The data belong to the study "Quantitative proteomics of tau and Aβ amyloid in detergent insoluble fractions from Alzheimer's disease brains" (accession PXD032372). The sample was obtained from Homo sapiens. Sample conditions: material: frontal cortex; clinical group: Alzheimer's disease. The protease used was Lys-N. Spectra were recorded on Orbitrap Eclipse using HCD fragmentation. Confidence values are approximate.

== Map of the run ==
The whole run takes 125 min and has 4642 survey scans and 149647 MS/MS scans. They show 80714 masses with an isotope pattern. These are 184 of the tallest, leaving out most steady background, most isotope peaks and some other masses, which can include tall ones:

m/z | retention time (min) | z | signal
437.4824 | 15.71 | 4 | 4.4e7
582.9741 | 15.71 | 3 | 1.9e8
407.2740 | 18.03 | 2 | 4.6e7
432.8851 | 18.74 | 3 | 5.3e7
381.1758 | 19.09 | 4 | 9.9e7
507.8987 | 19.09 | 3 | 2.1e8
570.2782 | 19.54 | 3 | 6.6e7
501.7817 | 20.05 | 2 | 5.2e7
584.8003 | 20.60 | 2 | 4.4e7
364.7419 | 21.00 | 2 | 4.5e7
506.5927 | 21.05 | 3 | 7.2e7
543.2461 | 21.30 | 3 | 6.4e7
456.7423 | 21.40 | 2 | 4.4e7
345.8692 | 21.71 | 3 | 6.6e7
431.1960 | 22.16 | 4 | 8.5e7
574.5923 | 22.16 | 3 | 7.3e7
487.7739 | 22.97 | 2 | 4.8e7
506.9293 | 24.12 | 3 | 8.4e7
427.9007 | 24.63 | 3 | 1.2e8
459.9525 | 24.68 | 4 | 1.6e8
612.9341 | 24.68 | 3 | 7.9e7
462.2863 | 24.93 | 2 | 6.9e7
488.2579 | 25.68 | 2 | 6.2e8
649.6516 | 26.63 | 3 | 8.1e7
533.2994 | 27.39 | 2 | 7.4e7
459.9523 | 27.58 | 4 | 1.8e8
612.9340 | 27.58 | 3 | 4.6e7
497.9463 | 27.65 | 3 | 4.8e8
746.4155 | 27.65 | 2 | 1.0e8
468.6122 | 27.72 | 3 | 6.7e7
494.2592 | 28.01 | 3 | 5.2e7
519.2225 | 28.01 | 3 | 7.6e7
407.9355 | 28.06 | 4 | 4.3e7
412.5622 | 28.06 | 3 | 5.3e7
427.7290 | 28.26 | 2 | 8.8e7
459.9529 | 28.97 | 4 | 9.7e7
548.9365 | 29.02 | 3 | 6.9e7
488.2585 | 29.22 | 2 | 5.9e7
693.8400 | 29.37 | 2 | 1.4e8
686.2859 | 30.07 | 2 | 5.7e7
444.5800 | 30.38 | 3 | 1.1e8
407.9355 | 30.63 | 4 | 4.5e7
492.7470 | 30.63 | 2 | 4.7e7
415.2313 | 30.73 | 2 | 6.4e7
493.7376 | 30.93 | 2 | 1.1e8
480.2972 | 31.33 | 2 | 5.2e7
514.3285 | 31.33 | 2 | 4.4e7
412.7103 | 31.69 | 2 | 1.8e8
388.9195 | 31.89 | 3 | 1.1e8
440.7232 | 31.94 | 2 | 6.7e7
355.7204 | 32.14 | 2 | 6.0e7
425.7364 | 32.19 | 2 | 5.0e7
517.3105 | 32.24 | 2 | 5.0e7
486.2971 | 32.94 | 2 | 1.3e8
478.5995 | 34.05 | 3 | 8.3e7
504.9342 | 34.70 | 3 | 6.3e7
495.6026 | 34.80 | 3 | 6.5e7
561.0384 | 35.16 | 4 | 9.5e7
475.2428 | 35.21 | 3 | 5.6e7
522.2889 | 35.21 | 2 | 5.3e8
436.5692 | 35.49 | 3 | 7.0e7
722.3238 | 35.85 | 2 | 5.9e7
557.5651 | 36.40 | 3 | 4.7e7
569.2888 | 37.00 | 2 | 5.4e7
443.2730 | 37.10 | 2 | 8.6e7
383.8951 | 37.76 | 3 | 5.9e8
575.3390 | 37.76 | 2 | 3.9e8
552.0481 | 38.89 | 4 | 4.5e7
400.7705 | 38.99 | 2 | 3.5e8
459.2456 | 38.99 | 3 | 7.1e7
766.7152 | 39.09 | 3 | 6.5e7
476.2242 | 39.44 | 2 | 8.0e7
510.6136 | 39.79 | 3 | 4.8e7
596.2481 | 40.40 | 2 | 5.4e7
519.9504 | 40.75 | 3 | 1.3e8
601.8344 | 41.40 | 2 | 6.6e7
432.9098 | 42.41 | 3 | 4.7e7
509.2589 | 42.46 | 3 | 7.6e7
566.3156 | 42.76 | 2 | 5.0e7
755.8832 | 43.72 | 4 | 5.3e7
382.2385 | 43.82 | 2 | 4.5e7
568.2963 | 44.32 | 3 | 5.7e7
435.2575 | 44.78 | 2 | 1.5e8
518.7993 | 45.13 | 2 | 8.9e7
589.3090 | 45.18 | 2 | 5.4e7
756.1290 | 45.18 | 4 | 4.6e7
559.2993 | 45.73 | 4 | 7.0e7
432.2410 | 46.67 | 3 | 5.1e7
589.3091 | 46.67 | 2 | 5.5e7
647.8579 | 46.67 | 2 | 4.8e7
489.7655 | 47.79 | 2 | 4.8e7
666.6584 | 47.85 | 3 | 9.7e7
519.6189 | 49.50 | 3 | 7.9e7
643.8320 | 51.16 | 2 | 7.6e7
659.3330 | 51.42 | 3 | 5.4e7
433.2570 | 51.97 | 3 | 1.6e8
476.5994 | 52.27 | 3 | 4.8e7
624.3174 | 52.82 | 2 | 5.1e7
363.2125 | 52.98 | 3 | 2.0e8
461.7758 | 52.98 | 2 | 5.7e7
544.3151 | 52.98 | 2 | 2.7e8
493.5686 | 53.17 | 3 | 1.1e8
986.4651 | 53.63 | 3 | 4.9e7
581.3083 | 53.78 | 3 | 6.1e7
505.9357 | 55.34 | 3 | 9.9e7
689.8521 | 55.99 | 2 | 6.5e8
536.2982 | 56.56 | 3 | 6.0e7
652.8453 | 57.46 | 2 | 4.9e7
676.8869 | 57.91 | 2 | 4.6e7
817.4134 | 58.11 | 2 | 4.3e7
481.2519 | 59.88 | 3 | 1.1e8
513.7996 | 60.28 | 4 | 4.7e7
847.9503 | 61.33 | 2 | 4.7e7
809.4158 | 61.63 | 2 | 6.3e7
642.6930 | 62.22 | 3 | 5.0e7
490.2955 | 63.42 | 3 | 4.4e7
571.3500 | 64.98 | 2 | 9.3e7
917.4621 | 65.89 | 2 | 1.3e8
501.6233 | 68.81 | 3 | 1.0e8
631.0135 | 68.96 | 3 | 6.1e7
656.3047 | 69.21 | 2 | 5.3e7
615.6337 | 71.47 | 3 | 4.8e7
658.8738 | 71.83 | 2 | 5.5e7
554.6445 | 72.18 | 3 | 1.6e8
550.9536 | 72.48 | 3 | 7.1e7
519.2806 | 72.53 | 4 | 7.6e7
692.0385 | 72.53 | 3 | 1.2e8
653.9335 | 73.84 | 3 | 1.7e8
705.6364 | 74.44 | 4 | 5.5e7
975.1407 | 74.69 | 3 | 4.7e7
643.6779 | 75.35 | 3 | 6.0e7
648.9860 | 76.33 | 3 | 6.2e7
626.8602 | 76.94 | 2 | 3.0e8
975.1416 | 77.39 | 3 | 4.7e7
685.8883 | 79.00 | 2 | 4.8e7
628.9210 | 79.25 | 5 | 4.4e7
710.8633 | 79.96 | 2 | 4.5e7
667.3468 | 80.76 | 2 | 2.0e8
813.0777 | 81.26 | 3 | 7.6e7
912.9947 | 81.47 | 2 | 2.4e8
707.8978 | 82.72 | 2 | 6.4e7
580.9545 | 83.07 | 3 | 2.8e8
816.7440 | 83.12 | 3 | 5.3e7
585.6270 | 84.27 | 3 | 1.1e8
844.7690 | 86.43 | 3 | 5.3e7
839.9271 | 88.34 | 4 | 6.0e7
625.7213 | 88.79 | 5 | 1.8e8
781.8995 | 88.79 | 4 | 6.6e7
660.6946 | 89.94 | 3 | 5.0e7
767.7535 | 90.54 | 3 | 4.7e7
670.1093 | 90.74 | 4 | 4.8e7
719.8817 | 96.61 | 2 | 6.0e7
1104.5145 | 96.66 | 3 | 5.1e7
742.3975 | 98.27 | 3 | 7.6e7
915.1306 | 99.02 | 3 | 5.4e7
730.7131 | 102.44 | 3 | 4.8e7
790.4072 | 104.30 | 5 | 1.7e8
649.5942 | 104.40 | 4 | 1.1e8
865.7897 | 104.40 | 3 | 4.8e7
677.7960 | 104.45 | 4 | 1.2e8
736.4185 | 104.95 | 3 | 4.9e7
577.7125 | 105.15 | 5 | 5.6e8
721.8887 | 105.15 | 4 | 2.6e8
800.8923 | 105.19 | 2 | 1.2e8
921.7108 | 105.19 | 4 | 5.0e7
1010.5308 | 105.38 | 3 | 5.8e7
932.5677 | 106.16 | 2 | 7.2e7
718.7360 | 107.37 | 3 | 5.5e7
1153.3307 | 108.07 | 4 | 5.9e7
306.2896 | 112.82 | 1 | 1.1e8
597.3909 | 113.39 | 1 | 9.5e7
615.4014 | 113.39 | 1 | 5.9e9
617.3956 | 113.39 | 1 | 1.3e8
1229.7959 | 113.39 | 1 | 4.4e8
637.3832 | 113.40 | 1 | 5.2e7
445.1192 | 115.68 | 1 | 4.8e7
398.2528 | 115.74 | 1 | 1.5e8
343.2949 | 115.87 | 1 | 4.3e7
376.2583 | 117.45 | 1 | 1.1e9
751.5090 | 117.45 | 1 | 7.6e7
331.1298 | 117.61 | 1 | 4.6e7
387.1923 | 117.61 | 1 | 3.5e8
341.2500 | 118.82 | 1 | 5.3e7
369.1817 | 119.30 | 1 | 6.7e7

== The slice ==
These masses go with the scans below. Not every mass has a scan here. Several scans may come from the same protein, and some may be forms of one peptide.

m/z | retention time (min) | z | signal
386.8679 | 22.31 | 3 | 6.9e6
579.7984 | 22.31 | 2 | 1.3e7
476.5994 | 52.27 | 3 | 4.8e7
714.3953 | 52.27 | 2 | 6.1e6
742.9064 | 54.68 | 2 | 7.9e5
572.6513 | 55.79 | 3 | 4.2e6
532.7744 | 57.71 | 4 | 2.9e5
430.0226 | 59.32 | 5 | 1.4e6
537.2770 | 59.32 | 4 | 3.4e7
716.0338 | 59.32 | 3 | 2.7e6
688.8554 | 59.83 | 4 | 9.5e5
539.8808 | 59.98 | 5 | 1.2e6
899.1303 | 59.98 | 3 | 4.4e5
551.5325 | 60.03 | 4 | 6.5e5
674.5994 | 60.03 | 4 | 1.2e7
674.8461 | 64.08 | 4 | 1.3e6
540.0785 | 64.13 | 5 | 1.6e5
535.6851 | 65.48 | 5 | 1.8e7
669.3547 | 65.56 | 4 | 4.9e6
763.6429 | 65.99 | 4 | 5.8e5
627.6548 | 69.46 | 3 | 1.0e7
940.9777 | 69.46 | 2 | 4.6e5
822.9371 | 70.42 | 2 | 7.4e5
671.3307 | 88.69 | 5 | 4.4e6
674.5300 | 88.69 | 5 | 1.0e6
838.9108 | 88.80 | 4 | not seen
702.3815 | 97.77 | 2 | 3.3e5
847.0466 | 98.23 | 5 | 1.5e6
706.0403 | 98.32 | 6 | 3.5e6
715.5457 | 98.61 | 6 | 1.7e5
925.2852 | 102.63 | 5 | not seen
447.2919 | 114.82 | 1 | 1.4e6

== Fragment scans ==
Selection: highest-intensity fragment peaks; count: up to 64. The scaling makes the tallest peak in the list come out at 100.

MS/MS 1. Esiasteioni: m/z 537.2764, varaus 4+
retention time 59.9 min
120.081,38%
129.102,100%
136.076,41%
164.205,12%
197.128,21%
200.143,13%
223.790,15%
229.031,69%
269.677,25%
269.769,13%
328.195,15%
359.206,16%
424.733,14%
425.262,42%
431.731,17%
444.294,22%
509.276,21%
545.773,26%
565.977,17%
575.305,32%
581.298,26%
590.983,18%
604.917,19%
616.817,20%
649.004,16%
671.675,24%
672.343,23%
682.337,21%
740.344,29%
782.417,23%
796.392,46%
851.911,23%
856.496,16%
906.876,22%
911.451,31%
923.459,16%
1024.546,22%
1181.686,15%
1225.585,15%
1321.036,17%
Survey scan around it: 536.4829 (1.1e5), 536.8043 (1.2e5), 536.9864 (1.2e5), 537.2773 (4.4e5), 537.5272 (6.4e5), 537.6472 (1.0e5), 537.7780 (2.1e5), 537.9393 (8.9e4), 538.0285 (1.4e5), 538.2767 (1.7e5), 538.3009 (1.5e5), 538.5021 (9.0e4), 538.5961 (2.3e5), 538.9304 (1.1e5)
Putative peptide: KAQVQLDSDHLEEDIHRL, firm, 99%
Peak identities: y3 at 425.262 | y4 2+ at 269.677 | y6 at 782.417 | y7 at 911.451 | y8 at 1024.546 | y9 2+ at 581.298 | y11 2+ at 682.337 | y13 2+ at 796.392 | b2 at 200.143 | b3 at 328.195 | b17 3+ at 672.343 | y14-NH3 2+ at 851.911

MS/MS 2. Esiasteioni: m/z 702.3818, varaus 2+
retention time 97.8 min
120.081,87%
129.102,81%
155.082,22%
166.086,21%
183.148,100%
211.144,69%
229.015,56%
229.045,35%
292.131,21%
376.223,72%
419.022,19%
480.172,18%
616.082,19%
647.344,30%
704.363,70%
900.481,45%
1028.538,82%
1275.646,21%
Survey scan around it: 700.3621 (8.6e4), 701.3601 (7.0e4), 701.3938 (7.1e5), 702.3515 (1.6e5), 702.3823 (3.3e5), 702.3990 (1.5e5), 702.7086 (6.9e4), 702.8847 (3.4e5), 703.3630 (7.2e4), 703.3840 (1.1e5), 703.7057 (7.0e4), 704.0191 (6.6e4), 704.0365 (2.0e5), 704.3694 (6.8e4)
Putative peptide: KEEIFGPVQPLF, firm, 99%
Peak identities: y1 at 166.086 | y3 at 376.223 | y11 at 1275.646 | b5 at 647.344 | b6 at 704.363 | b8 at 900.481 | b9 at 1028.538 | GP internal at 155.082 | PL-CO internal at 183.148 | PL internal at 211.144 | Imm-F at 120.081

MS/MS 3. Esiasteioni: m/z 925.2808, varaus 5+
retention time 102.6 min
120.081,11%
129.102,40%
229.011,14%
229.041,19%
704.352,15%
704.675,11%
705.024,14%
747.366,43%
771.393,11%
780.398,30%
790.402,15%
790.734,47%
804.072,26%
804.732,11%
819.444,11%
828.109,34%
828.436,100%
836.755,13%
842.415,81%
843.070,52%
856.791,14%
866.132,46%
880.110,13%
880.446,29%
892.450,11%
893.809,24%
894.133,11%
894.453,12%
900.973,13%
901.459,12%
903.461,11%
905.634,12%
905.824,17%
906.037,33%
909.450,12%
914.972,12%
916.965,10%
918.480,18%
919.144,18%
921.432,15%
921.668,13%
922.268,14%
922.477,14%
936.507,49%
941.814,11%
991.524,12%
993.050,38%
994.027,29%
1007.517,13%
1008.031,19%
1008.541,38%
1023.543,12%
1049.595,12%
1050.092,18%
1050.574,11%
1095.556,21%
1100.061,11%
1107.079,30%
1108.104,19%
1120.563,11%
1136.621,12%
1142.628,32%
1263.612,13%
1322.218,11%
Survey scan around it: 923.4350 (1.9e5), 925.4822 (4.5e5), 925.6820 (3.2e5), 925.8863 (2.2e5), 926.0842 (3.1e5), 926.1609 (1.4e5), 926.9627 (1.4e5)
Putative peptide: KVQSLQDEVAFLRSNHEEEVADLLAQIQASHITVERKDYL, good, 90%
Peak identities: y8 at 1023.543 | y9 at 1136.621 | y13 2+ at 780.398 | y15 2+ at 900.973 | y16 2+ at 936.507 | y17 2+ at 993.050 | y18 2+ at 1049.595 | y19 2+ at 1107.079 | y20 2+ at 1142.628 | b17 2+ at 991.524 | b18 3+ at 704.352 | b19 2+ at 1120.563 | b19 3+ at 747.366 | b21 3+ at 804.072 | b22 3+ at 842.415 | b23 3+ at 880.110 | y13-H2O 2+ at 771.393 | y14-NH3 2+ at 828.436 | b16-NH3 2+ at 918.480 | p-H2O 5+ at 921.668 | Imm-F at 120.081 | b23 3+ 13C at 880.446 | y18 2+ 13C at 1050.092

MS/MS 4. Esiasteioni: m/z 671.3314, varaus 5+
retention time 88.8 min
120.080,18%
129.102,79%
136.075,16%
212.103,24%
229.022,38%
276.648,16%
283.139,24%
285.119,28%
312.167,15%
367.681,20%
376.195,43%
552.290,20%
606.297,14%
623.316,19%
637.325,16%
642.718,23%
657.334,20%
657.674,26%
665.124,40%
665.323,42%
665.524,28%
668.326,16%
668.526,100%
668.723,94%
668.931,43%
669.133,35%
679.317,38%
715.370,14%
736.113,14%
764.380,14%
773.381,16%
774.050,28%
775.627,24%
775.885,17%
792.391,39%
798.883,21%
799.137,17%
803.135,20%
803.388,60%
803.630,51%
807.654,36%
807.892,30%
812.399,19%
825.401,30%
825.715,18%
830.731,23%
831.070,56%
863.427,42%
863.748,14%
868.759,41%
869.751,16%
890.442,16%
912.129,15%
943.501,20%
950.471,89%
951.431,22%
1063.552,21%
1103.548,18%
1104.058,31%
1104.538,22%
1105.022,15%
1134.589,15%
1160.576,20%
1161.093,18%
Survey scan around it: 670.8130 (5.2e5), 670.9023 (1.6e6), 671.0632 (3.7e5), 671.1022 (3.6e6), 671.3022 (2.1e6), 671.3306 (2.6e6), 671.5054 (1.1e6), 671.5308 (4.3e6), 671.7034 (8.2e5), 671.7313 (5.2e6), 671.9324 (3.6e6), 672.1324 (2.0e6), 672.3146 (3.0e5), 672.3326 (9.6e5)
Putative peptide: KQASHAQLGDAYDQEIRELRATLEMVNHE, tentative, 60%
Peak identities: y2 at 285.119 | b5 at 552.290 | b5 2+ at 276.648 | b6 2+ at 312.167 | b7 2+ at 376.195 | b2-H2O 2+ at 120.080 | b6-NH3 at 606.297 | b7-NH3 2+ at 367.681 | Imm-Y at 136.075

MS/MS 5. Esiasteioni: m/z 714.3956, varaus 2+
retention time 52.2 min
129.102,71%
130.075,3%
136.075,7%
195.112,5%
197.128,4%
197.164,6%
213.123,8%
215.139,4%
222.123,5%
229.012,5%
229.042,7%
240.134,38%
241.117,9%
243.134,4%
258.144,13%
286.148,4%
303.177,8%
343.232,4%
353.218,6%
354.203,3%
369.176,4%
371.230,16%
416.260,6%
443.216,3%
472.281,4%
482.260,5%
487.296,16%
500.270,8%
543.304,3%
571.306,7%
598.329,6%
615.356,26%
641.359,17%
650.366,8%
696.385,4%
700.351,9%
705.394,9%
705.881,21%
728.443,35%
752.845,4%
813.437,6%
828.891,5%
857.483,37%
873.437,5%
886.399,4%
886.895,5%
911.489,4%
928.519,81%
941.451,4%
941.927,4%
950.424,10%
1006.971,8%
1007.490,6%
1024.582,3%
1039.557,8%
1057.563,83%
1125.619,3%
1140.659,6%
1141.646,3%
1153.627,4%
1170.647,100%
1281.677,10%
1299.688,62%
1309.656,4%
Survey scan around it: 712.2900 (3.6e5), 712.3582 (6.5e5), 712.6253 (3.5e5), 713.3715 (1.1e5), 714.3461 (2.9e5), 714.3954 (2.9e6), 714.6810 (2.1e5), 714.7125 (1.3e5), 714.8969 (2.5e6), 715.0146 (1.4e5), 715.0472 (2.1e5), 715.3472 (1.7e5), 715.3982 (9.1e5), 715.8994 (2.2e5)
Putative peptide: KEIEAEIQALRQ, firm, 99%
Peak identities: y2 at 303.177 | y3 at 416.260 | y4 at 487.296 | y5 at 615.356 | y6 at 728.443 | y7 at 857.483 | y8 at 928.519 | y9 at 1057.563 | y10 at 1170.647 | y11 at 1299.688 | b2 at 258.144 | b3 at 371.230 | b4 at 500.270 | b5 at 571.306 | b6 at 700.351 | b7 at 813.437 | b10 at 1125.619 | b11 2+ at 641.359 | y2-NH3 at 286.148 | y5-NH3 at 598.329 | y8-NH3 at 911.489 | y9-H2O at 1039.557 | y10-NH3 at 1153.627 | y11-H2O at 1281.677 | b2-H2O at 240.134 | b2-NH3 at 241.117 | b3-H2O at 353.218 | b3-NH3 at 354.203 | b4-H2O at 482.260 | a3 at 343.232 | p-H2O 2+ at 705.394 | p-NH3 2+ at 705.881 | EI-CO internal at 215.139 | EI internal at 243.134 | EIEA internal at 443.216

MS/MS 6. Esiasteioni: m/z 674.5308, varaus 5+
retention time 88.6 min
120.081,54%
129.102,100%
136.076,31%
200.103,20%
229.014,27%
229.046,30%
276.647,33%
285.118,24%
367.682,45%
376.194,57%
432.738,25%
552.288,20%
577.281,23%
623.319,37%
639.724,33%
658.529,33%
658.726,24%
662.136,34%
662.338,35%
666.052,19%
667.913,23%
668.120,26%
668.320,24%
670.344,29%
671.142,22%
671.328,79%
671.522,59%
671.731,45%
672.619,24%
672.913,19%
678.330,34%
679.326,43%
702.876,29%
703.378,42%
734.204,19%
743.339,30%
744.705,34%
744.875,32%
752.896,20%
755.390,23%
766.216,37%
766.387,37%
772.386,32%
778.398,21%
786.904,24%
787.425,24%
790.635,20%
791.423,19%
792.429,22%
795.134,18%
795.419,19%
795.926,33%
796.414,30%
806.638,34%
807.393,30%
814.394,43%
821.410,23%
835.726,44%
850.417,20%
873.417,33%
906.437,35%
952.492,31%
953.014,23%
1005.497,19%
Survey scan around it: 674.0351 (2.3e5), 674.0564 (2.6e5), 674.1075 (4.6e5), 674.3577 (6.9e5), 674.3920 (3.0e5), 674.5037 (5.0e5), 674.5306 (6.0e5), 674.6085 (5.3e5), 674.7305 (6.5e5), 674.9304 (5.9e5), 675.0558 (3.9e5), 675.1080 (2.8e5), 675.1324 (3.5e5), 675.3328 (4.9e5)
Putative peptide: KQASHAQLGDAYDQEIRELRATLEM[Oxidation]VNHE, tentative, 60%
Peak identities: y2 at 285.118 | y21 3+ at 835.726 | y22 3+ at 873.417 | b5 at 552.288 | b5 2+ at 276.647 | b6 at 623.319 | b7 2+ at 376.194 | b8 2+ at 432.738 | b2-H2O 2+ at 120.081 | b7-NH3 2+ at 367.682 | Imm-Y at 136.076

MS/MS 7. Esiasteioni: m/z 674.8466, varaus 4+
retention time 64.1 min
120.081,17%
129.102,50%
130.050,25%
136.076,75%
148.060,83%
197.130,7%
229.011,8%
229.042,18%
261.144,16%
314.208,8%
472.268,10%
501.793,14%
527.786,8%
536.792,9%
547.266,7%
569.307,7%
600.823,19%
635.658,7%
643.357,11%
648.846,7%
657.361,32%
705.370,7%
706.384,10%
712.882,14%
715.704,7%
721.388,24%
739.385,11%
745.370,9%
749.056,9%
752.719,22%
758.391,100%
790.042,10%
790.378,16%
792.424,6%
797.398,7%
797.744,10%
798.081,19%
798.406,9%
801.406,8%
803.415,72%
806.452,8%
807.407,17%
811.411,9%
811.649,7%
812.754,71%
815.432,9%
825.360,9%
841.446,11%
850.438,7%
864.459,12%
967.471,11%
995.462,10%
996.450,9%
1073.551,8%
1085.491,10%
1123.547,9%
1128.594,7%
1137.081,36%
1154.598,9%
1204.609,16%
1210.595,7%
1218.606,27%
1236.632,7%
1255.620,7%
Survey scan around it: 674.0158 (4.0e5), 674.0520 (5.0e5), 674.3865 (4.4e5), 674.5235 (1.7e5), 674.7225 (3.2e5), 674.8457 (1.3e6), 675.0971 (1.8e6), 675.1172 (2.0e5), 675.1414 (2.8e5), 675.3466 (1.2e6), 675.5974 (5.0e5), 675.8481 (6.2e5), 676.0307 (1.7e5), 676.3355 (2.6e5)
Putative peptide: KLSRSNEKEQLQGLN[Deamidated]DRFAGYIE, good, 90%
Peak identities: y1 at 148.060 | y2 at 261.144 | y9 at 1085.491 | y20 3+ at 790.042 | b7 at 815.432 | b8 2+ at 472.268 | b9 2+ at 536.792 | b10 2+ at 600.823 | b11 2+ at 657.361 | b12 2+ at 721.388 | b14 2+ at 806.452 | b18 3+ at 715.704 | b19 3+ at 739.385 | b20 2+ at 1137.081 | b20 3+ at 758.391 | b21 2+ at 1218.606 | b21 3+ at 812.754 | b22 3+ at 850.438 | y1-H2O at 130.050 | b7-NH3 at 798.406 | b9-H2O 2+ at 527.786 | b11-NH3 2+ at 648.846 | b12-NH3 2+ at 712.882 | Imm-F at 120.081 | Imm-Y at 136.076 | y20 3+ 13C at 790.378

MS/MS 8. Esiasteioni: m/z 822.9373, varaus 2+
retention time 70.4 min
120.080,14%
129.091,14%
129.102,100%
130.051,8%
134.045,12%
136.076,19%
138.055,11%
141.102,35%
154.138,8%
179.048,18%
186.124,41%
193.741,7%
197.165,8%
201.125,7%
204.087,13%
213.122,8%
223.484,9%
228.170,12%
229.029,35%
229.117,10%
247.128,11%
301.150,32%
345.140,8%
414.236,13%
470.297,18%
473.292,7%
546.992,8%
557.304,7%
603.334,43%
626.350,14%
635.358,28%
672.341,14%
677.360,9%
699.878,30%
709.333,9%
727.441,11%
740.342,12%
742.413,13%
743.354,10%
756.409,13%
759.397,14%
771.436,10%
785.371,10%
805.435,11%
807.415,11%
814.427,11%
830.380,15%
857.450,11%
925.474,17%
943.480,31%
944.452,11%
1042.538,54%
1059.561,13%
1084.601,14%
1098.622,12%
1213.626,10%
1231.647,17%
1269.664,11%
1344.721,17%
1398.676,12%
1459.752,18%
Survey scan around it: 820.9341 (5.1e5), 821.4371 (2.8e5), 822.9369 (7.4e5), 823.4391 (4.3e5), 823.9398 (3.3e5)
Putative peptide: [Carbamidomethyl]-KDIEEASLVKVELD, fair, 75% or K[Carbamidomethyl]DIEEASLVKVELD, speculative, 15%
Peak identities (top candidate): y1 at 134.045 | y2 at 247.128 | y5 at 603.334 | y11 at 1231.647 | y12 at 1344.721 | y13 at 1459.752 | b1 at 186.124 | b2 at 301.150 | b3 at 414.236 | b6 at 743.354 | b7 at 830.380 | b8 at 943.480 | b9 at 1042.538 | b11 2+ at 635.358 | b12 2+ at 699.878 | b13 2+ at 756.409 | y2-H2O at 229.117 | y10-H2O at 1084.601 | y11-H2O at 1213.626 | b8-H2O at 925.474 | b11-H2O 2+ at 626.350 | p-NH3 2+ at 814.427 | SL internal at 201.125 | VK internal at 228.170 | KVEL internal at 470.297

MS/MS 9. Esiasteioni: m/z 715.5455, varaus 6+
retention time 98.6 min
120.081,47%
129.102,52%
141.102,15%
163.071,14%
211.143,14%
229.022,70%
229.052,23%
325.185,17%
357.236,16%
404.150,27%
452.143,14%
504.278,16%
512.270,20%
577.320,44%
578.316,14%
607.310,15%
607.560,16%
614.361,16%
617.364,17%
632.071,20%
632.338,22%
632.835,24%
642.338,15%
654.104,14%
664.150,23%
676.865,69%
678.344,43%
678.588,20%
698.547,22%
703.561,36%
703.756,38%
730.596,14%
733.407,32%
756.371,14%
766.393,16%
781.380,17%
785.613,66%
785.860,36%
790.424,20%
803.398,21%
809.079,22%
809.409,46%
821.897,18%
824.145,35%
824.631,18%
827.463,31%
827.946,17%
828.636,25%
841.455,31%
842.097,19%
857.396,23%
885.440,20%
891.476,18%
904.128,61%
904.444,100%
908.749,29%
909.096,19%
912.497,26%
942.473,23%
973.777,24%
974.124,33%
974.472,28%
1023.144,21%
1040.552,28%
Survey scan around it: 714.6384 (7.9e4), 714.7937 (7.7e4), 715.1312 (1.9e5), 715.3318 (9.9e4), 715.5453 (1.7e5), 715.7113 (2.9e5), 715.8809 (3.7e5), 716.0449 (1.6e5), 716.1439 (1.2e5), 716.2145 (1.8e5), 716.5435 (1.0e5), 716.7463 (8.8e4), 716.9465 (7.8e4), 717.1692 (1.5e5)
Putative peptide: not identified

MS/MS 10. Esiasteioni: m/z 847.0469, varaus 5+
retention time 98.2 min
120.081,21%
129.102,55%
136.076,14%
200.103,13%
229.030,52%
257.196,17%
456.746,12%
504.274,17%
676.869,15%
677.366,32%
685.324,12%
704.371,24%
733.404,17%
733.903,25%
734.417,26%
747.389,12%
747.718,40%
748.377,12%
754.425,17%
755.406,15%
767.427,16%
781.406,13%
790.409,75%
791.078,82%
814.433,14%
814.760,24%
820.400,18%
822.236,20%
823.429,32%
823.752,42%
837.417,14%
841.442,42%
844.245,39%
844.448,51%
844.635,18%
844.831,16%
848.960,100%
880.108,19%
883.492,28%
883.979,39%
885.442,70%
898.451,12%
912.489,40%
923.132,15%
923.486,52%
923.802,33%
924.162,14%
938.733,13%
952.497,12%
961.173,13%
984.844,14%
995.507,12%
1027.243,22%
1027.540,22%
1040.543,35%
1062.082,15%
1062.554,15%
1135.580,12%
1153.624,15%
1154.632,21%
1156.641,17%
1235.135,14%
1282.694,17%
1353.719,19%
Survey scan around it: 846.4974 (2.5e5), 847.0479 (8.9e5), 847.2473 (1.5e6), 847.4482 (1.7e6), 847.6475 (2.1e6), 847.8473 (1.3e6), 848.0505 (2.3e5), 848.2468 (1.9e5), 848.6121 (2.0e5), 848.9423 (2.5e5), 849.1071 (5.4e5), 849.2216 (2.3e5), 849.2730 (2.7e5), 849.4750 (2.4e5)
Putative peptide: KKVQSLQDEVAFLRSNHEEEVADLLAQIQASHITVER, good, 90%
Peak identities: y4 at 504.274 | y6 at 754.425 | y7 at 841.442 | y8 at 912.489 | y8 2+ at 456.746 | y9 at 1040.543 | y10 at 1153.624 | y12 2+ at 676.869 | y13 2+ at 733.404 | b2 at 257.196 | b2 2+ at 129.102 | y7-H2O at 823.429 | Imm-F at 120.081 | y13 2+ 13C at 733.903 | y10 13C at 1154.632

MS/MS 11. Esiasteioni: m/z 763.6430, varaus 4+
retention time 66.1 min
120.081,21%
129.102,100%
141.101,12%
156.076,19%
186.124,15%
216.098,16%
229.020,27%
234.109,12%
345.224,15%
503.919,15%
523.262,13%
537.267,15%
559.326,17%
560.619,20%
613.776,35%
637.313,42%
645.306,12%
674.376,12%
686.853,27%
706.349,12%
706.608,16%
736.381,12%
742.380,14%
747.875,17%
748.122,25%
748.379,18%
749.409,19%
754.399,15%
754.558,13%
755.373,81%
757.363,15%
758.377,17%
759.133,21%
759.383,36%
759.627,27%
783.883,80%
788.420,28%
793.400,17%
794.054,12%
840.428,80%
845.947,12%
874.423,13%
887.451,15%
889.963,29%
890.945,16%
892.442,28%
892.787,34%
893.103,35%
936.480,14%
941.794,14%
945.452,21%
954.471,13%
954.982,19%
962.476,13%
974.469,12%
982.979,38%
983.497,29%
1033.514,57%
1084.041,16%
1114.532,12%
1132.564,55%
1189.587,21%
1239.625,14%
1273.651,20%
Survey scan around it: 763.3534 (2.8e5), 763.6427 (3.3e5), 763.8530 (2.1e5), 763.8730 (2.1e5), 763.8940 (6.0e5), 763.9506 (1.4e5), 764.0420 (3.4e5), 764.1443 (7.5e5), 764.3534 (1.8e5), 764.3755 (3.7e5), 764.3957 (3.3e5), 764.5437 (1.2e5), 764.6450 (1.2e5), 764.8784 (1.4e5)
Putative peptide: KTFPTVNPTTGEVIGHVAEGDRADVDRAV, firm, 99%
Peak identities: y3 at 345.224 | y5 at 559.326 | y10 2+ at 537.267 | y14 2+ at 755.373 | y14 3+ at 503.919 | y15 2+ at 783.883 | y18 2+ at 954.471 | y19 2+ at 982.979 | y20 2+ at 1033.514 | y21 2+ at 1084.041 | y22 2+ at 1132.564 | y26 3+ at 892.442 | y27 4+ at 706.349 | b6 at 674.376 | b7 at 788.420 | b12 at 1273.651 | b12 2+ at 637.313 | b13 2+ at 686.853 | b16 2+ at 840.428 | b16 3+ at 560.619 | b17 2+ at 889.963 | b23 2+ at 1189.587 | b23 3+ at 793.400 | y18-H2O 2+ at 945.452 | y19-NH3 2+ at 974.469 | p-H2O 4+ at 759.133 | p-NH3 4+ at 759.383 | Imm-F at 120.081 | p-NH3 4+ 13C at 759.627 | y18 2+ 13C at 954.982

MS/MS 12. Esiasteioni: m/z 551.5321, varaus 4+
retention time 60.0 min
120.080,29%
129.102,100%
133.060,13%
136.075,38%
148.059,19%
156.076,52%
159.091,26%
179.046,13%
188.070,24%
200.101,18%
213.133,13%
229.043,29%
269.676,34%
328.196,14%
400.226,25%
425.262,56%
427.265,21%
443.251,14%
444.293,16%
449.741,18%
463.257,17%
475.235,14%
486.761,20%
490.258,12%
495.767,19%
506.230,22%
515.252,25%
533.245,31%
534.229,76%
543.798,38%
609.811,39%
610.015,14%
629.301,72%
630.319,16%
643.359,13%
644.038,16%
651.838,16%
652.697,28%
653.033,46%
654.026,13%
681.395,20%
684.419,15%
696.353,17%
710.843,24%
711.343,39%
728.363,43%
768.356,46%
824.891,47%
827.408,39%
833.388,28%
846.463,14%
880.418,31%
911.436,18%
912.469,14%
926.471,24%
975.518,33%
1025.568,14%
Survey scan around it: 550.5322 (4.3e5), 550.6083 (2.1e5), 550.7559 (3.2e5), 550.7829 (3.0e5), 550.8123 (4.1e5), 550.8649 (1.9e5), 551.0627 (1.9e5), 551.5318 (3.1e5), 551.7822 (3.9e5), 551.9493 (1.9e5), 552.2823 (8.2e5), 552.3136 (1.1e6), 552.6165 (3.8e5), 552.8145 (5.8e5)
Putative peptide: KAQVQLDSDH[Carbamidomethyl]LEEDIHRL, speculative, 35% or KAQVQLDSDHLE[Carbamidomethyl]EDIHRL, speculative, 15% or KAQVQLDSDHLEED[Carbamidomethyl]IHRL, speculative, 10% or KAQVQLDSDHLEE[Carbamidomethyl]DIHRL, speculative, 10%
Peak identities (top candidate): y3 at 425.262 | y3 2+ at 213.133 | y4 2+ at 269.676 | y9 2+ at 609.811 | y11 2+ at 710.843 | y12 2+ at 768.356 | y13 2+ at 824.891 | b3 at 328.196 | b4 at 427.265 | b12 2+ at 711.343 | b14 2+ at 833.388 | y14-NH3 2+ at 880.418

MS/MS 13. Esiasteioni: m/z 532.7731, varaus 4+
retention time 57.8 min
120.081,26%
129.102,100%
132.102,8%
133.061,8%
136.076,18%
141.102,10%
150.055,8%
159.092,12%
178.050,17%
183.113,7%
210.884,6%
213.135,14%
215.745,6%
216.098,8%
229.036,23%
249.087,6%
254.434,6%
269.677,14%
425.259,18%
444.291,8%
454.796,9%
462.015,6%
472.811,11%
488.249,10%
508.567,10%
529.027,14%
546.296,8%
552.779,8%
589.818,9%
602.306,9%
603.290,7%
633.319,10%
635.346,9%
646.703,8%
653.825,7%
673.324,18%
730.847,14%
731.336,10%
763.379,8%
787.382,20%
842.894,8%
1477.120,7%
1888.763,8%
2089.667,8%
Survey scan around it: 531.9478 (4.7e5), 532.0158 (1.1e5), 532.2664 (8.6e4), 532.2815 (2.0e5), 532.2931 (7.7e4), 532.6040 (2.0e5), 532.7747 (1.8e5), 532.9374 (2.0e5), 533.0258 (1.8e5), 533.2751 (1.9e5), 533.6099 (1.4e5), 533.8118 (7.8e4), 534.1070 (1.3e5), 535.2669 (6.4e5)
Putative peptide: KAQVQLDS[Dehydrated]DHLEEDIHRL, speculative, 20% or KAQVQLDSD[Dehydrated]HLEEDIHRL, speculative, 5%
Peak identities (top candidate): y1 at 132.102 | y3 at 425.259 | y3 2+ at 213.135 | y4 2+ at 269.677 | y11 2+ at 673.324 | y12 2+ at 730.847 | y13 2+ at 787.382 | b10 2+ at 552.779 | y14-NH3 2+ at 842.894 | b2-NH3 at 183.113

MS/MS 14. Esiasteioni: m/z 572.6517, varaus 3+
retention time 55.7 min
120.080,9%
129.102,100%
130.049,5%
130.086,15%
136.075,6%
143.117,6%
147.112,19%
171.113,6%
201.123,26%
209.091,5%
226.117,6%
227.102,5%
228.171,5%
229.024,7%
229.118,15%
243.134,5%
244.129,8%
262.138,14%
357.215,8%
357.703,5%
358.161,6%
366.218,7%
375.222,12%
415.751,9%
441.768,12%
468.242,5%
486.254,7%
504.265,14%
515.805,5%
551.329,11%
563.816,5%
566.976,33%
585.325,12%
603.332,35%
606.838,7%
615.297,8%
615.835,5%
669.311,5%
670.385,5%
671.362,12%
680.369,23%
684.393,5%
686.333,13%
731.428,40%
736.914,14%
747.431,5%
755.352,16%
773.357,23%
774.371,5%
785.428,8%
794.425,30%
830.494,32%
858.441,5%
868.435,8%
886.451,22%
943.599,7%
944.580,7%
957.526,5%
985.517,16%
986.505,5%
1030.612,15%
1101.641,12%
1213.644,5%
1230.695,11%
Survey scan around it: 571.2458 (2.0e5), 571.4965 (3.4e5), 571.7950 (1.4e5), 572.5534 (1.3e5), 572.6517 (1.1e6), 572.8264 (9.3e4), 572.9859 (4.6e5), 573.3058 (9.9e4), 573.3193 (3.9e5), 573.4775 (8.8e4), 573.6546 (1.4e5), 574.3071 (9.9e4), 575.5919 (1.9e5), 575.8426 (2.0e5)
Putative peptide: KDIEEASLVKVELDK, firm, 99%
Peak identities: y1 at 147.112 | y2 at 262.138 | y3 at 375.222 | y4 at 504.265 | y5 at 603.332 | y6 at 731.428 | y6 2+ at 366.218 | y7 at 830.494 | y7 2+ at 415.751 | y9 at 1030.612 | y9 2+ at 515.805 | y10 at 1101.641 | y10 2+ at 551.329 | y11 at 1230.695 | y12 2+ at 680.369 | y13 2+ at 736.914 | y14 2+ at 794.425 | b2 at 244.129 | b3 at 357.215 | b4 at 486.254 | b5 at 615.297 | b6 at 686.333 | b7 at 773.357 | b8 at 886.451 | b9 at 985.517 | b11 2+ at 606.838 | b12 2+ at 671.362 | b14 2+ at 785.428 | y1-H2O at 129.102 | y1-NH3 at 130.086 | y5-H2O at 585.325 | y6-NH3 2+ at 357.703 | b2-H2O at 226.117 | b2-NH3 at 227.102 | b4-H2O at 468.242 | b6-NH3 at 669.311 | b7-H2O at 755.352 | b8-H2O at 868.435 | a9 at 957.526 | p-NH3 3+ at 566.976 | SL internal at 201.123 | VK internal at 228.171 | DI internal at 229.118 | IE internal at 243.134 | DIE internal at 358.161

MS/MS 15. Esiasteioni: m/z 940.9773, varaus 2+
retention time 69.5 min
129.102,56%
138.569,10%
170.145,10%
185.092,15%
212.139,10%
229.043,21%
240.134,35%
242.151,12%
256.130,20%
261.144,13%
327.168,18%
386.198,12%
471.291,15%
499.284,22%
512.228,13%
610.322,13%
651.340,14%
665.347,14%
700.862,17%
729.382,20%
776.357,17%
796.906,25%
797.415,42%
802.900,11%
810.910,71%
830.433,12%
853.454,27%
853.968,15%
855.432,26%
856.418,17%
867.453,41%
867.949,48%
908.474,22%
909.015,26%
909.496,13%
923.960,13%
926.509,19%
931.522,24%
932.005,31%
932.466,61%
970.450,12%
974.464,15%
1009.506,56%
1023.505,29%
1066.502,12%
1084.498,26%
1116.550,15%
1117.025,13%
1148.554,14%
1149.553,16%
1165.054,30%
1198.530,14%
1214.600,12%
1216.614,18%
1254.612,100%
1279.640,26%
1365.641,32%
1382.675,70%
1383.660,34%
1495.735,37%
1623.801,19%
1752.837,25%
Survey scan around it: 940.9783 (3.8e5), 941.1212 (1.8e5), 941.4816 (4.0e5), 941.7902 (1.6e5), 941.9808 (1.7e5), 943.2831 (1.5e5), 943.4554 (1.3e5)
Compared with scan 7, this peptide measures about 815.42 Da lighter. Shared peaks include that scan's y2. Moved by the same mass, divided by the ion's charge: scan 7's b20 2+ to 729.382 (b13 2+ here), b21 2+ to 810.910 (b14 2+ here).
Putative peptide: KEQLQGLNDRFAGYIE, firm, 99%
Peak identities: y2 at 261.144 | y7 at 855.432 | y8 at 970.450 | y9 at 1084.498 | y11 at 1254.612 | y12 at 1382.675 | y13 at 1495.735 | y14 at 1623.801 | y15 at 1752.837 | b3 at 386.198 | b4 at 499.284 | b11 2+ at 665.347 | b12 2+ at 700.862 | b13 2+ at 729.382 | b14 2+ at 810.910 | b15 2+ at 867.453 | y9-H2O at 1066.502 | y12-NH3 at 1365.641 | b2-H2O at 240.134 | b5-NH3 at 610.322 | b9-NH3 at 1009.506 | a4 at 471.291 | p-NH3 2+ at 932.466 | QL internal at 242.151 | b15 2+ 13C at 867.949

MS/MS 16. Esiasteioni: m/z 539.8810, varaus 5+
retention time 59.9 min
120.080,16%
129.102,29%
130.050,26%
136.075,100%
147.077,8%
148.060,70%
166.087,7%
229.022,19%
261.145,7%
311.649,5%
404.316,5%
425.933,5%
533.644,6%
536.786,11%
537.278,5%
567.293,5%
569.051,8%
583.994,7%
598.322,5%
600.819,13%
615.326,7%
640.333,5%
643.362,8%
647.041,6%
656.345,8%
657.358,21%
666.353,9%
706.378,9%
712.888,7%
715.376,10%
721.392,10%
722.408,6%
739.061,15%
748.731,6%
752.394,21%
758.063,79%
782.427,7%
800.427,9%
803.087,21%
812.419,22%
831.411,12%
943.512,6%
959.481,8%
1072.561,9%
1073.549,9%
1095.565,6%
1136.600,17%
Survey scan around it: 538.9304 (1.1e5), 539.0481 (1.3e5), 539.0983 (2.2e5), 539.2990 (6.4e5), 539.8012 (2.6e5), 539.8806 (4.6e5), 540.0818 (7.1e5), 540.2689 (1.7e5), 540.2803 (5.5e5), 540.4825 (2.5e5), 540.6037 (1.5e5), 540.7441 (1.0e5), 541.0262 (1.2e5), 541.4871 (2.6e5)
Against scan 7, the neutral mass is about 0.99 Da lighter. Shared peaks include that scan's b9 2+, b10 2+, b11 2+, b12 2+, y1 and y2. Shifted by that mass, divided by the ion's charge: that scan's b18 3+ to 715.376, b19 3+ to 739.061, b20 2+ to 1136.600, b20 3+ to 758.063.
Putative peptide: KLSRSNEKEQLQGLNDRFAGYIE, good, 90%
Peak identities: y1 at 148.060 | y2 at 261.145 | y14 2+ at 812.419 | b9 at 1072.561 | b9 2+ at 536.786 | b10 2+ at 600.819 | b11 2+ at 657.358 | b12 2+ at 721.392 | b17 3+ at 666.353 | b18 3+ at 715.376 | b19 3+ at 739.061 | b20 2+ at 1136.600 | b20 3+ at 758.063 | y1-H2O at 130.050 | b12-NH3 2+ at 712.888 | Imm-F at 120.080 | Imm-Y at 136.075

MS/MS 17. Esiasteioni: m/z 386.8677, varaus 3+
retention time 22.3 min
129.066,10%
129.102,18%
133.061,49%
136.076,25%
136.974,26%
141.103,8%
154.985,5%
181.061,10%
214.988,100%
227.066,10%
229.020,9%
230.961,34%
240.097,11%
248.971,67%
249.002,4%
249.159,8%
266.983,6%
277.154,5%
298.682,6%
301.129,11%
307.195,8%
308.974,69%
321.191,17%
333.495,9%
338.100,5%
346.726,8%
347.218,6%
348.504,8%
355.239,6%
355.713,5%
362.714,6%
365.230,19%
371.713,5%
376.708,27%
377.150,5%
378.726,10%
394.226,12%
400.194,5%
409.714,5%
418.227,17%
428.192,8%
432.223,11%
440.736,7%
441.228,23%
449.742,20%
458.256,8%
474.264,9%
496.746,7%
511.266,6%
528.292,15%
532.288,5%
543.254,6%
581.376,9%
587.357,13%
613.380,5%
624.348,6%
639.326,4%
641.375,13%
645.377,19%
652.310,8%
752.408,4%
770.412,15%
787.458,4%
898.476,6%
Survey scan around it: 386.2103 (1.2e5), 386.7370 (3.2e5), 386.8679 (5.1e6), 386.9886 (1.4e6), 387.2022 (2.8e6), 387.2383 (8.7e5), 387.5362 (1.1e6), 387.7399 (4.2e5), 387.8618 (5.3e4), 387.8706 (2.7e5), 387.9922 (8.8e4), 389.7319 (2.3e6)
Putative peptide: KVHYLEQQN, firm, 99%
Peak identities: y1 at 133.061 | b3 at 365.230 | b4 at 528.292 | b5 at 641.375 | b5 2+ at 321.191 | b6 at 770.412 | b7 at 898.476 | b7 2+ at 449.742 | b3-H2O at 347.218 | b4-NH3 at 511.266 | b5-NH3 at 624.348 | b6-H2O at 752.408 | b6-H2O 2+ at 376.708 | b7-H2O 2+ at 440.736 | b7-NH3 2+ at 441.228 | a5 at 613.380 | VHY internal at 400.194 | HYLE internal at 543.254 | Imm-Y at 136.076

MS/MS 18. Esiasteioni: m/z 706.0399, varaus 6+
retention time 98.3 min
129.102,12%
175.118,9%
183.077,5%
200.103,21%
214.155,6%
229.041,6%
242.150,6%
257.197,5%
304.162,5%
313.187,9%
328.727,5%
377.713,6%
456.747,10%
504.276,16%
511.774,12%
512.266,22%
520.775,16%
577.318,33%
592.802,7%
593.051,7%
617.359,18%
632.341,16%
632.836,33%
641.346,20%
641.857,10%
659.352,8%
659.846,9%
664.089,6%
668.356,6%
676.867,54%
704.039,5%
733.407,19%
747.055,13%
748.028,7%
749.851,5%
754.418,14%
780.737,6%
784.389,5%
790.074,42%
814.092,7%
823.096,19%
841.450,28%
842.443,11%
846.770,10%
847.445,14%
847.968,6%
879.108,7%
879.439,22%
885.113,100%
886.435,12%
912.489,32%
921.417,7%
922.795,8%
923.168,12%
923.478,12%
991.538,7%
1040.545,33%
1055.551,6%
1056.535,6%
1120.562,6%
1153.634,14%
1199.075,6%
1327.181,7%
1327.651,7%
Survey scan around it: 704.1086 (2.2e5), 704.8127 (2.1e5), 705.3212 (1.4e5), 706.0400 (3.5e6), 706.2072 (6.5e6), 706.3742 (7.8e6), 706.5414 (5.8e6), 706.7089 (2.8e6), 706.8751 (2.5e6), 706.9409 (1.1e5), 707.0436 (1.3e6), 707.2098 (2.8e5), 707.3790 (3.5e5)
Same neutral mass as scan 10, at another charge and at about the same time. Shared peaks include that scan's y6, y7, y8, y8 2+, y9, y10, y12 2+ and y13 2+.
Putative peptide: KKVQSLQDEVAFLRSNHEEEVADLLAQIQASHITVER, firm, 99%
Peak identities: y1 at 175.118 | y2 at 304.162 | y4 at 504.276 | y5 at 617.359 | y6 at 754.418 | y6 2+ at 377.713 | y7 at 841.450 | y8 at 912.489 | y8 2+ at 456.747 | y9 at 1040.545 | y9 2+ at 520.775 | y10 at 1153.634 | y10 2+ at 577.318 | y11 2+ at 641.346 | y12 2+ at 676.867 | y13 2+ at 733.407 | b2 at 257.197 | b2 2+ at 129.102 | b18 2+ at 1055.551 | b18 3+ at 704.039 | b19 3+ at 747.055 | b20 3+ at 790.074 | b21 3+ at 823.096 | b22 3+ at 846.770 | b23 3+ at 885.113 | b24 3+ at 922.795 | y9-H2O 2+ at 511.774 | y9-NH3 2+ at 512.266 | y11-H2O 2+ at 632.341 | y11-NH3 2+ at 632.836 | y12-NH3 2+ at 668.356 | AQ internal at 200.103 | LQ-CO internal at 214.155 | LQ internal at 242.150 | LAQ internal at 313.187

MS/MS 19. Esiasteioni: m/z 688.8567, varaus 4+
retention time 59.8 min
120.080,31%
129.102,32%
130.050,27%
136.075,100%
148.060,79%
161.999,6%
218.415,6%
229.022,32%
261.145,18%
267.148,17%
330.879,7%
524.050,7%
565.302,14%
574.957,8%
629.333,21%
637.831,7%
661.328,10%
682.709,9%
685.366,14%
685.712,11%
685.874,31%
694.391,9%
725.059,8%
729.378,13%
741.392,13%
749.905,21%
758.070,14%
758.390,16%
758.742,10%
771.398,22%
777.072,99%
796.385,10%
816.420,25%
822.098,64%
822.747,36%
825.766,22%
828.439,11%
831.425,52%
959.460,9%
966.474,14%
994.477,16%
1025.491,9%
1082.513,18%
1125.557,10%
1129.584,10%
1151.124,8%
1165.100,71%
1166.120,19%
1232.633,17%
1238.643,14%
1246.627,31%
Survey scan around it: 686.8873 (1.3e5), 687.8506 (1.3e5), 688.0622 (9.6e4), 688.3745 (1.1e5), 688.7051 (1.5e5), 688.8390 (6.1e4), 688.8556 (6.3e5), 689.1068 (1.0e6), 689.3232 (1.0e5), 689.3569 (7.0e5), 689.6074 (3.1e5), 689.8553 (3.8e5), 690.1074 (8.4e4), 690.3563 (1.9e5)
Putative peptide: KLSRSNEK[Carbamidomethyl]EQLQGLNDRFAGYIE, speculative, 10% or KLSRSNE[Carbamidomethyl]KEQLQGLNDRFAGYIE, speculative, 10% or KLSRSNEKE[Carbamidomethyl]QLQGLNDRFAGYIE, speculative, 10%
Peak identities (top candidate): y1 at 148.060 | y2 at 261.145 | b9 at 1129.584 | b9 2+ at 565.302 | b10 2+ at 629.333 | b11 2+ at 685.874 | b12 2+ at 749.905 | b17 3+ at 685.366 | b19 3+ at 758.070 | b20 2+ at 1165.100 | b20 3+ at 777.072 | b21 2+ at 1246.627 | b21 3+ at 831.425 | y1-H2O at 130.050 | y17-NH3 2+ at 1025.491 | y18-NH3 2+ at 1082.513 | y19-H2O 2+ at 1125.557 | b12-NH3 2+ at 741.392 | Imm-F at 120.080 | Imm-Y at 136.075

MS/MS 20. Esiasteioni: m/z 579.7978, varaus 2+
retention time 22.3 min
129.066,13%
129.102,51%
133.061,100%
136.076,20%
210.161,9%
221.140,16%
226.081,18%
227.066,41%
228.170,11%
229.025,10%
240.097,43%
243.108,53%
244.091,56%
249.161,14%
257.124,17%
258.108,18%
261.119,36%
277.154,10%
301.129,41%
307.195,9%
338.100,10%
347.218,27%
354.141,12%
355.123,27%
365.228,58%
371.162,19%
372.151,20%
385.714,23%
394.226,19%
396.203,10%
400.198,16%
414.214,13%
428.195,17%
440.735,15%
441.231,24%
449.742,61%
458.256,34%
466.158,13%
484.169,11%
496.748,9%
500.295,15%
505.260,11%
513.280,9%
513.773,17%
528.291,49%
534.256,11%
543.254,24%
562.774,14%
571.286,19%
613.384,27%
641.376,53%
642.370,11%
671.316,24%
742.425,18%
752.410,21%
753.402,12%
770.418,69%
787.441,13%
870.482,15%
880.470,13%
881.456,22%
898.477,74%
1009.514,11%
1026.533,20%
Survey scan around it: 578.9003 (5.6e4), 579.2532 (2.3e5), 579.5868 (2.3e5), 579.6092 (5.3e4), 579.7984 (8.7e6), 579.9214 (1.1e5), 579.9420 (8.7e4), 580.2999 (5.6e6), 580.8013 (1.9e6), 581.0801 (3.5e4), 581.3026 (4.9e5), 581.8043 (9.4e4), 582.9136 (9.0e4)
Same neutral mass as scan 17, in a different charge state and at about the same time. Recurring here: that scan's b3, b4, b5, b6, b7, b7 2+ and y1.
Putative peptide: KVHYLEQQN, firm, 99%
Peak identities: y1 at 133.061 | y2 at 261.119 | b2 at 228.170 | b3 at 365.228 | b4 at 528.291 | b5 at 641.376 | b6 at 770.418 | b6 2+ at 385.714 | b7 at 898.477 | b7 2+ at 449.742 | b8 at 1026.533 | b8 2+ at 513.773 | y2-H2O at 243.108 | y2-NH3 at 244.091 | y3-NH3 at 372.151 | b2-H2O at 210.161 | b3-H2O at 347.218 | b6-H2O at 752.410 | b7-H2O at 880.470 | b7-NH3 at 881.456 | b7-H2O 2+ at 440.735 | b7-NH3 2+ at 441.231 | b8-NH3 at 1009.514 | b8-NH3 2+ at 505.260 | a4 at 500.295 | a5 at 613.384 | a6 at 742.425 | a7 at 870.482 | p-NH3 2+ at 571.286 | EQ-H2O internal at 240.097 | YL-CO internal at 249.161 | QQ internal at 257.124 | EQ internal at 258.108 | YL internal at 277.154 | HY internal at 301.129 | VHY internal at 400.198 | HYL internal at 414.214 | VHYL internal at 513.280 | YLEQ internal at 534.256 | HYLE internal at 543.254 | Imm-Y at 136.076

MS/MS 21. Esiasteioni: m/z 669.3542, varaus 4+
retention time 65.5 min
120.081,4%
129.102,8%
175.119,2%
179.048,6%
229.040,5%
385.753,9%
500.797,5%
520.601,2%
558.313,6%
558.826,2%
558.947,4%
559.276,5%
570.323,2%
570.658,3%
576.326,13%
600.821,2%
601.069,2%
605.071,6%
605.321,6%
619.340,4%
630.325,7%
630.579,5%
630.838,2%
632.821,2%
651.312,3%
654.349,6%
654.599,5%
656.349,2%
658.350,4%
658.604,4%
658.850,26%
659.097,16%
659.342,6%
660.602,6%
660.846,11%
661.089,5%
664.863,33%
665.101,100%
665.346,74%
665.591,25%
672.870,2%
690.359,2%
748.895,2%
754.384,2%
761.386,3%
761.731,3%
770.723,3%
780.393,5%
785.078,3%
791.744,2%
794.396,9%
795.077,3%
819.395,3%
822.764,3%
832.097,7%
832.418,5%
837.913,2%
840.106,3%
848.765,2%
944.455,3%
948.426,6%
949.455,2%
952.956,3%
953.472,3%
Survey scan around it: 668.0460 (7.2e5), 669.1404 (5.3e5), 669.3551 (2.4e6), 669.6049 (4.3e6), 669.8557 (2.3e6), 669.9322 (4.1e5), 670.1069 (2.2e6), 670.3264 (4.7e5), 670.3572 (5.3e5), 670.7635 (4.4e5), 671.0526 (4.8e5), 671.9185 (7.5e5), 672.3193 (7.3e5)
Putative peptide: KERFEEEARLRDDTEAAIRALR, good, 90%
Peak identities: y1 at 175.119 | y7 2+ at 385.753 | y9 2+ at 500.797 | y10 2+ at 558.313 | y15 3+ at 576.326 | y16 3+ at 619.340 | y19 3+ at 754.384 | y20 4+ at 605.071 | b5 at 690.359 | b6 at 819.395 | b7 at 948.426 | b12 2+ at 780.393 | b12 3+ at 520.601 | b13 2+ at 837.913 | b13 3+ at 558.947 | b15 2+ at 952.956 | b15-NH3 2+ at 944.455 | p-H2O 4+ at 664.863 | p-NH3 4+ at 665.101 | Imm-F at 120.081 | y20 4+ 13C at 605.321 | p-NH3 4+ 13C at 665.346 | p-NH3 4+ 13C2 at 665.591

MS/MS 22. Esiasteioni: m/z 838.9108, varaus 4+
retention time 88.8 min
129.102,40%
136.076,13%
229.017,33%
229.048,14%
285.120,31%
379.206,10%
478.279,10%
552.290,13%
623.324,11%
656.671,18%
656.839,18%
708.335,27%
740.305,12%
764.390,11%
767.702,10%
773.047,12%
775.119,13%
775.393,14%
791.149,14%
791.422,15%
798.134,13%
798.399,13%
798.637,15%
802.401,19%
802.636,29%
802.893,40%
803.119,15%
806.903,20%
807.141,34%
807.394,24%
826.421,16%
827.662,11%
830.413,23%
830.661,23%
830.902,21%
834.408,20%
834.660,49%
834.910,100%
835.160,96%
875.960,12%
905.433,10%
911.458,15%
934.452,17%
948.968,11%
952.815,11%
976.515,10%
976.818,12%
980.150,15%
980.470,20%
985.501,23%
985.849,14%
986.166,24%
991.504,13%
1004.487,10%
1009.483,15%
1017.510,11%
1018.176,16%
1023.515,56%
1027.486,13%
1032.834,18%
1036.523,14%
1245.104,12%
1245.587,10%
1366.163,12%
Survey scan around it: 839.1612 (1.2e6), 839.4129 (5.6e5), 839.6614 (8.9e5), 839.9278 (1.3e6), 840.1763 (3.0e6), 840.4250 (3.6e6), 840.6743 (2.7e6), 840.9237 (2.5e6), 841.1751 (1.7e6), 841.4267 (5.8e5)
Putative peptide: KQASHAQLGDAYDQEIRELRATLEMVNHE, good, 90%
Peak identities: y2 at 285.120 | y11 2+ at 656.839 | y16 3+ at 656.671 | y19 3+ at 773.047 | y21 2+ at 1245.104 | y24 3+ at 934.452 | y25 3+ at 980.150 | y27 3+ at 1032.834 | b5 at 552.290 | b6 at 623.324 | b10 at 1036.523 | b26 3+ at 985.501 | b27 3+ at 1023.515 | y6-H2O at 740.305 | p-H2O 4+ at 834.408 | p-NH3 4+ at 834.660 | Imm-Y at 136.076 | p-NH3 4+ 13C at 834.910 | p-NH3 4+ 13C2 at 835.160

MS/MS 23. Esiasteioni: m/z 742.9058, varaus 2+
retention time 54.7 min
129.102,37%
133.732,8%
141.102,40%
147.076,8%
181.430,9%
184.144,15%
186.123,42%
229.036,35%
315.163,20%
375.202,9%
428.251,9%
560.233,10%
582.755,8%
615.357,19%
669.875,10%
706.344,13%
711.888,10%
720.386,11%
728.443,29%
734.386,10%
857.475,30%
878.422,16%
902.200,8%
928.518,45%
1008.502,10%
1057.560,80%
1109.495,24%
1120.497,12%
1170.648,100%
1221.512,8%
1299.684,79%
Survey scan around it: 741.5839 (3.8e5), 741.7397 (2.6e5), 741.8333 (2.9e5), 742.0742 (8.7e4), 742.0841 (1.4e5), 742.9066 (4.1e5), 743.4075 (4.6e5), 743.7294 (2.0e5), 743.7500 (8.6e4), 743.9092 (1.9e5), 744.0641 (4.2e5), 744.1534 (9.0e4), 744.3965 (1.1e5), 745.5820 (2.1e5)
Against scan 5, this peptide measures about 57.02 Da heavier. Shared peaks include scan 5's y5, y6, y7, y8, y9, y10 and y11. Moved by the same mass, divided by the ion's charge: scan 5's b2 to 315.163, b3 to 428.251, b11 2+ to 669.875.
Putative peptide: [Carbamidomethyl]-KEIEAEIQALRQ, fair, 70% or K[Carbamidomethyl]EIEAEIQALRQ, speculative, 15%
Peak identities (top candidate): y1 at 147.076 | y5 at 615.357 | y6 at 728.443 | y7 at 857.475 | y8 at 928.518 | y9 at 1057.560 | y10 at 1170.648 | y11 at 1299.684 | b1 at 186.123 | b2 at 315.163 | b3 at 428.251 | b11 2+ at 669.875 | p-NH3 2+ at 734.386

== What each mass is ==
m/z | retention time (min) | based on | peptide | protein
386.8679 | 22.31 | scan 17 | KVHYLEQQN | NEFM
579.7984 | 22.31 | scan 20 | KVHYLEQQN | NEFM
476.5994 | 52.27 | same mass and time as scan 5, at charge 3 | KEIEAEIQALRQ | NEFM
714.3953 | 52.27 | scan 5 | KEIEAEIQALRQ | NEFM
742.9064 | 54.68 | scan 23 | [Carbamidomethyl]-KEIEAEIQALRQ (site uncertain) | NEFM
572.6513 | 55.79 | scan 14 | KDIEEASLVKVELDK | NEFM
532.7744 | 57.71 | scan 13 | KAQVQLDS[Dehydrated]DHLEEDIHRL (only a guess) | NEFM, if the peptide is right
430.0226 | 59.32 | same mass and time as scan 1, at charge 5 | KAQVQLDSDHLEEDIHRL | NEFM
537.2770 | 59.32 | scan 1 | KAQVQLDSDHLEEDIHRL | NEFM
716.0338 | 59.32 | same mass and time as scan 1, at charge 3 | KAQVQLDSDHLEEDIHRL | NEFM
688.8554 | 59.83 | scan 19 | KLSRSNEK[Carbamidomethyl]EQLQGLNDRFAGYIE (only a guess) | NEFM, if the peptide is right
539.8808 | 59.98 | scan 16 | KLSRSNEKEQLQGLNDRFAGYIE | NEFM
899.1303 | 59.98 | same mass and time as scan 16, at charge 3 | KLSRSNEKEQLQGLNDRFAGYIE | NEFM
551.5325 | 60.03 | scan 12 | KAQVQLDSDH[Carbamidomethyl]LEEDIHRL (only a guess) | NEFM, if the peptide is right
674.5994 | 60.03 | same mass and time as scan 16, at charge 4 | KLSRSNEKEQLQGLNDRFAGYIE | NEFM
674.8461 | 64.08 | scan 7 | KLSRSNEKEQLQGLN[Deamidated]DRFAGYIE | NEFM
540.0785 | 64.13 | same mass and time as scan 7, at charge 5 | KLSRSNEKEQLQGLN[Deamidated]DRFAGYIE | NEFM
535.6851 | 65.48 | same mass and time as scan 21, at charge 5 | KERFEEEARLRDDTEAAIRALR | NEFM
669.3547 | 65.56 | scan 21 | KERFEEEARLRDDTEAAIRALR | NEFM
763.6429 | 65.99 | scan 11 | KTFPTVNPTTGEVIGHVAEGDRADVDRAV | ALDH1B1
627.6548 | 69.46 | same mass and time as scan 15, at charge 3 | KEQLQGLNDRFAGYIE | NEFM
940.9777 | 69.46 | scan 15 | KEQLQGLNDRFAGYIE | NEFM
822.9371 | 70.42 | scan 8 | [Carbamidomethyl]-KDIEEASLVKVELD (site uncertain) | NEFM
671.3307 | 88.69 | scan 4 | KQASHAQLGDAYDQEIRELRATLEMVNHE (uncertain) | NEFM, if the peptide is right
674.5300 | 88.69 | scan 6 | KQASHAQLGDAYDQEIRELRATLEM[Oxidation]VNHE (uncertain) | NEFM, if the peptide is right
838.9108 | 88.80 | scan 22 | KQASHAQLGDAYDQEIRELRATLEMVNHE | NEFM
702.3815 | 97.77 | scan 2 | KEEIFGPVQPLF | ALDH1B1
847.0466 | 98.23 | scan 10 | KKVQSLQDEVAFLRSNHEEEVADLLAQIQASHITVER | NEFM
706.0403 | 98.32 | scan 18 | KKVQSLQDEVAFLRSNHEEEVADLLAQIQASHITVER | NEFM
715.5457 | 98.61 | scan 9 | unassigned | -
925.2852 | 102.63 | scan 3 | KVQSLQDEVAFLRSNHEEEVADLLAQIQASHITVERKDYL | NEFM
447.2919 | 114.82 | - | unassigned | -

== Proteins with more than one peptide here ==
- Scans 1, 3, 5, 7, 8, 10, 14, 15, 16, 17, 18, 20, 21, 22 and 23: 11 peptides of Neurofilament medium polypeptide (NEFM, P07197). These scans cover residues 95-262 of its 916 residues. Scans 4, 6, 12, 13 and 19 may belong here too.
- Scans 2 and 11: 2 peptides of Aldehyde dehydrogenase X, mitochondrial (ALDH1B1, P30837). These scans cover residues 52-80 and 414-425 of its 517 residues.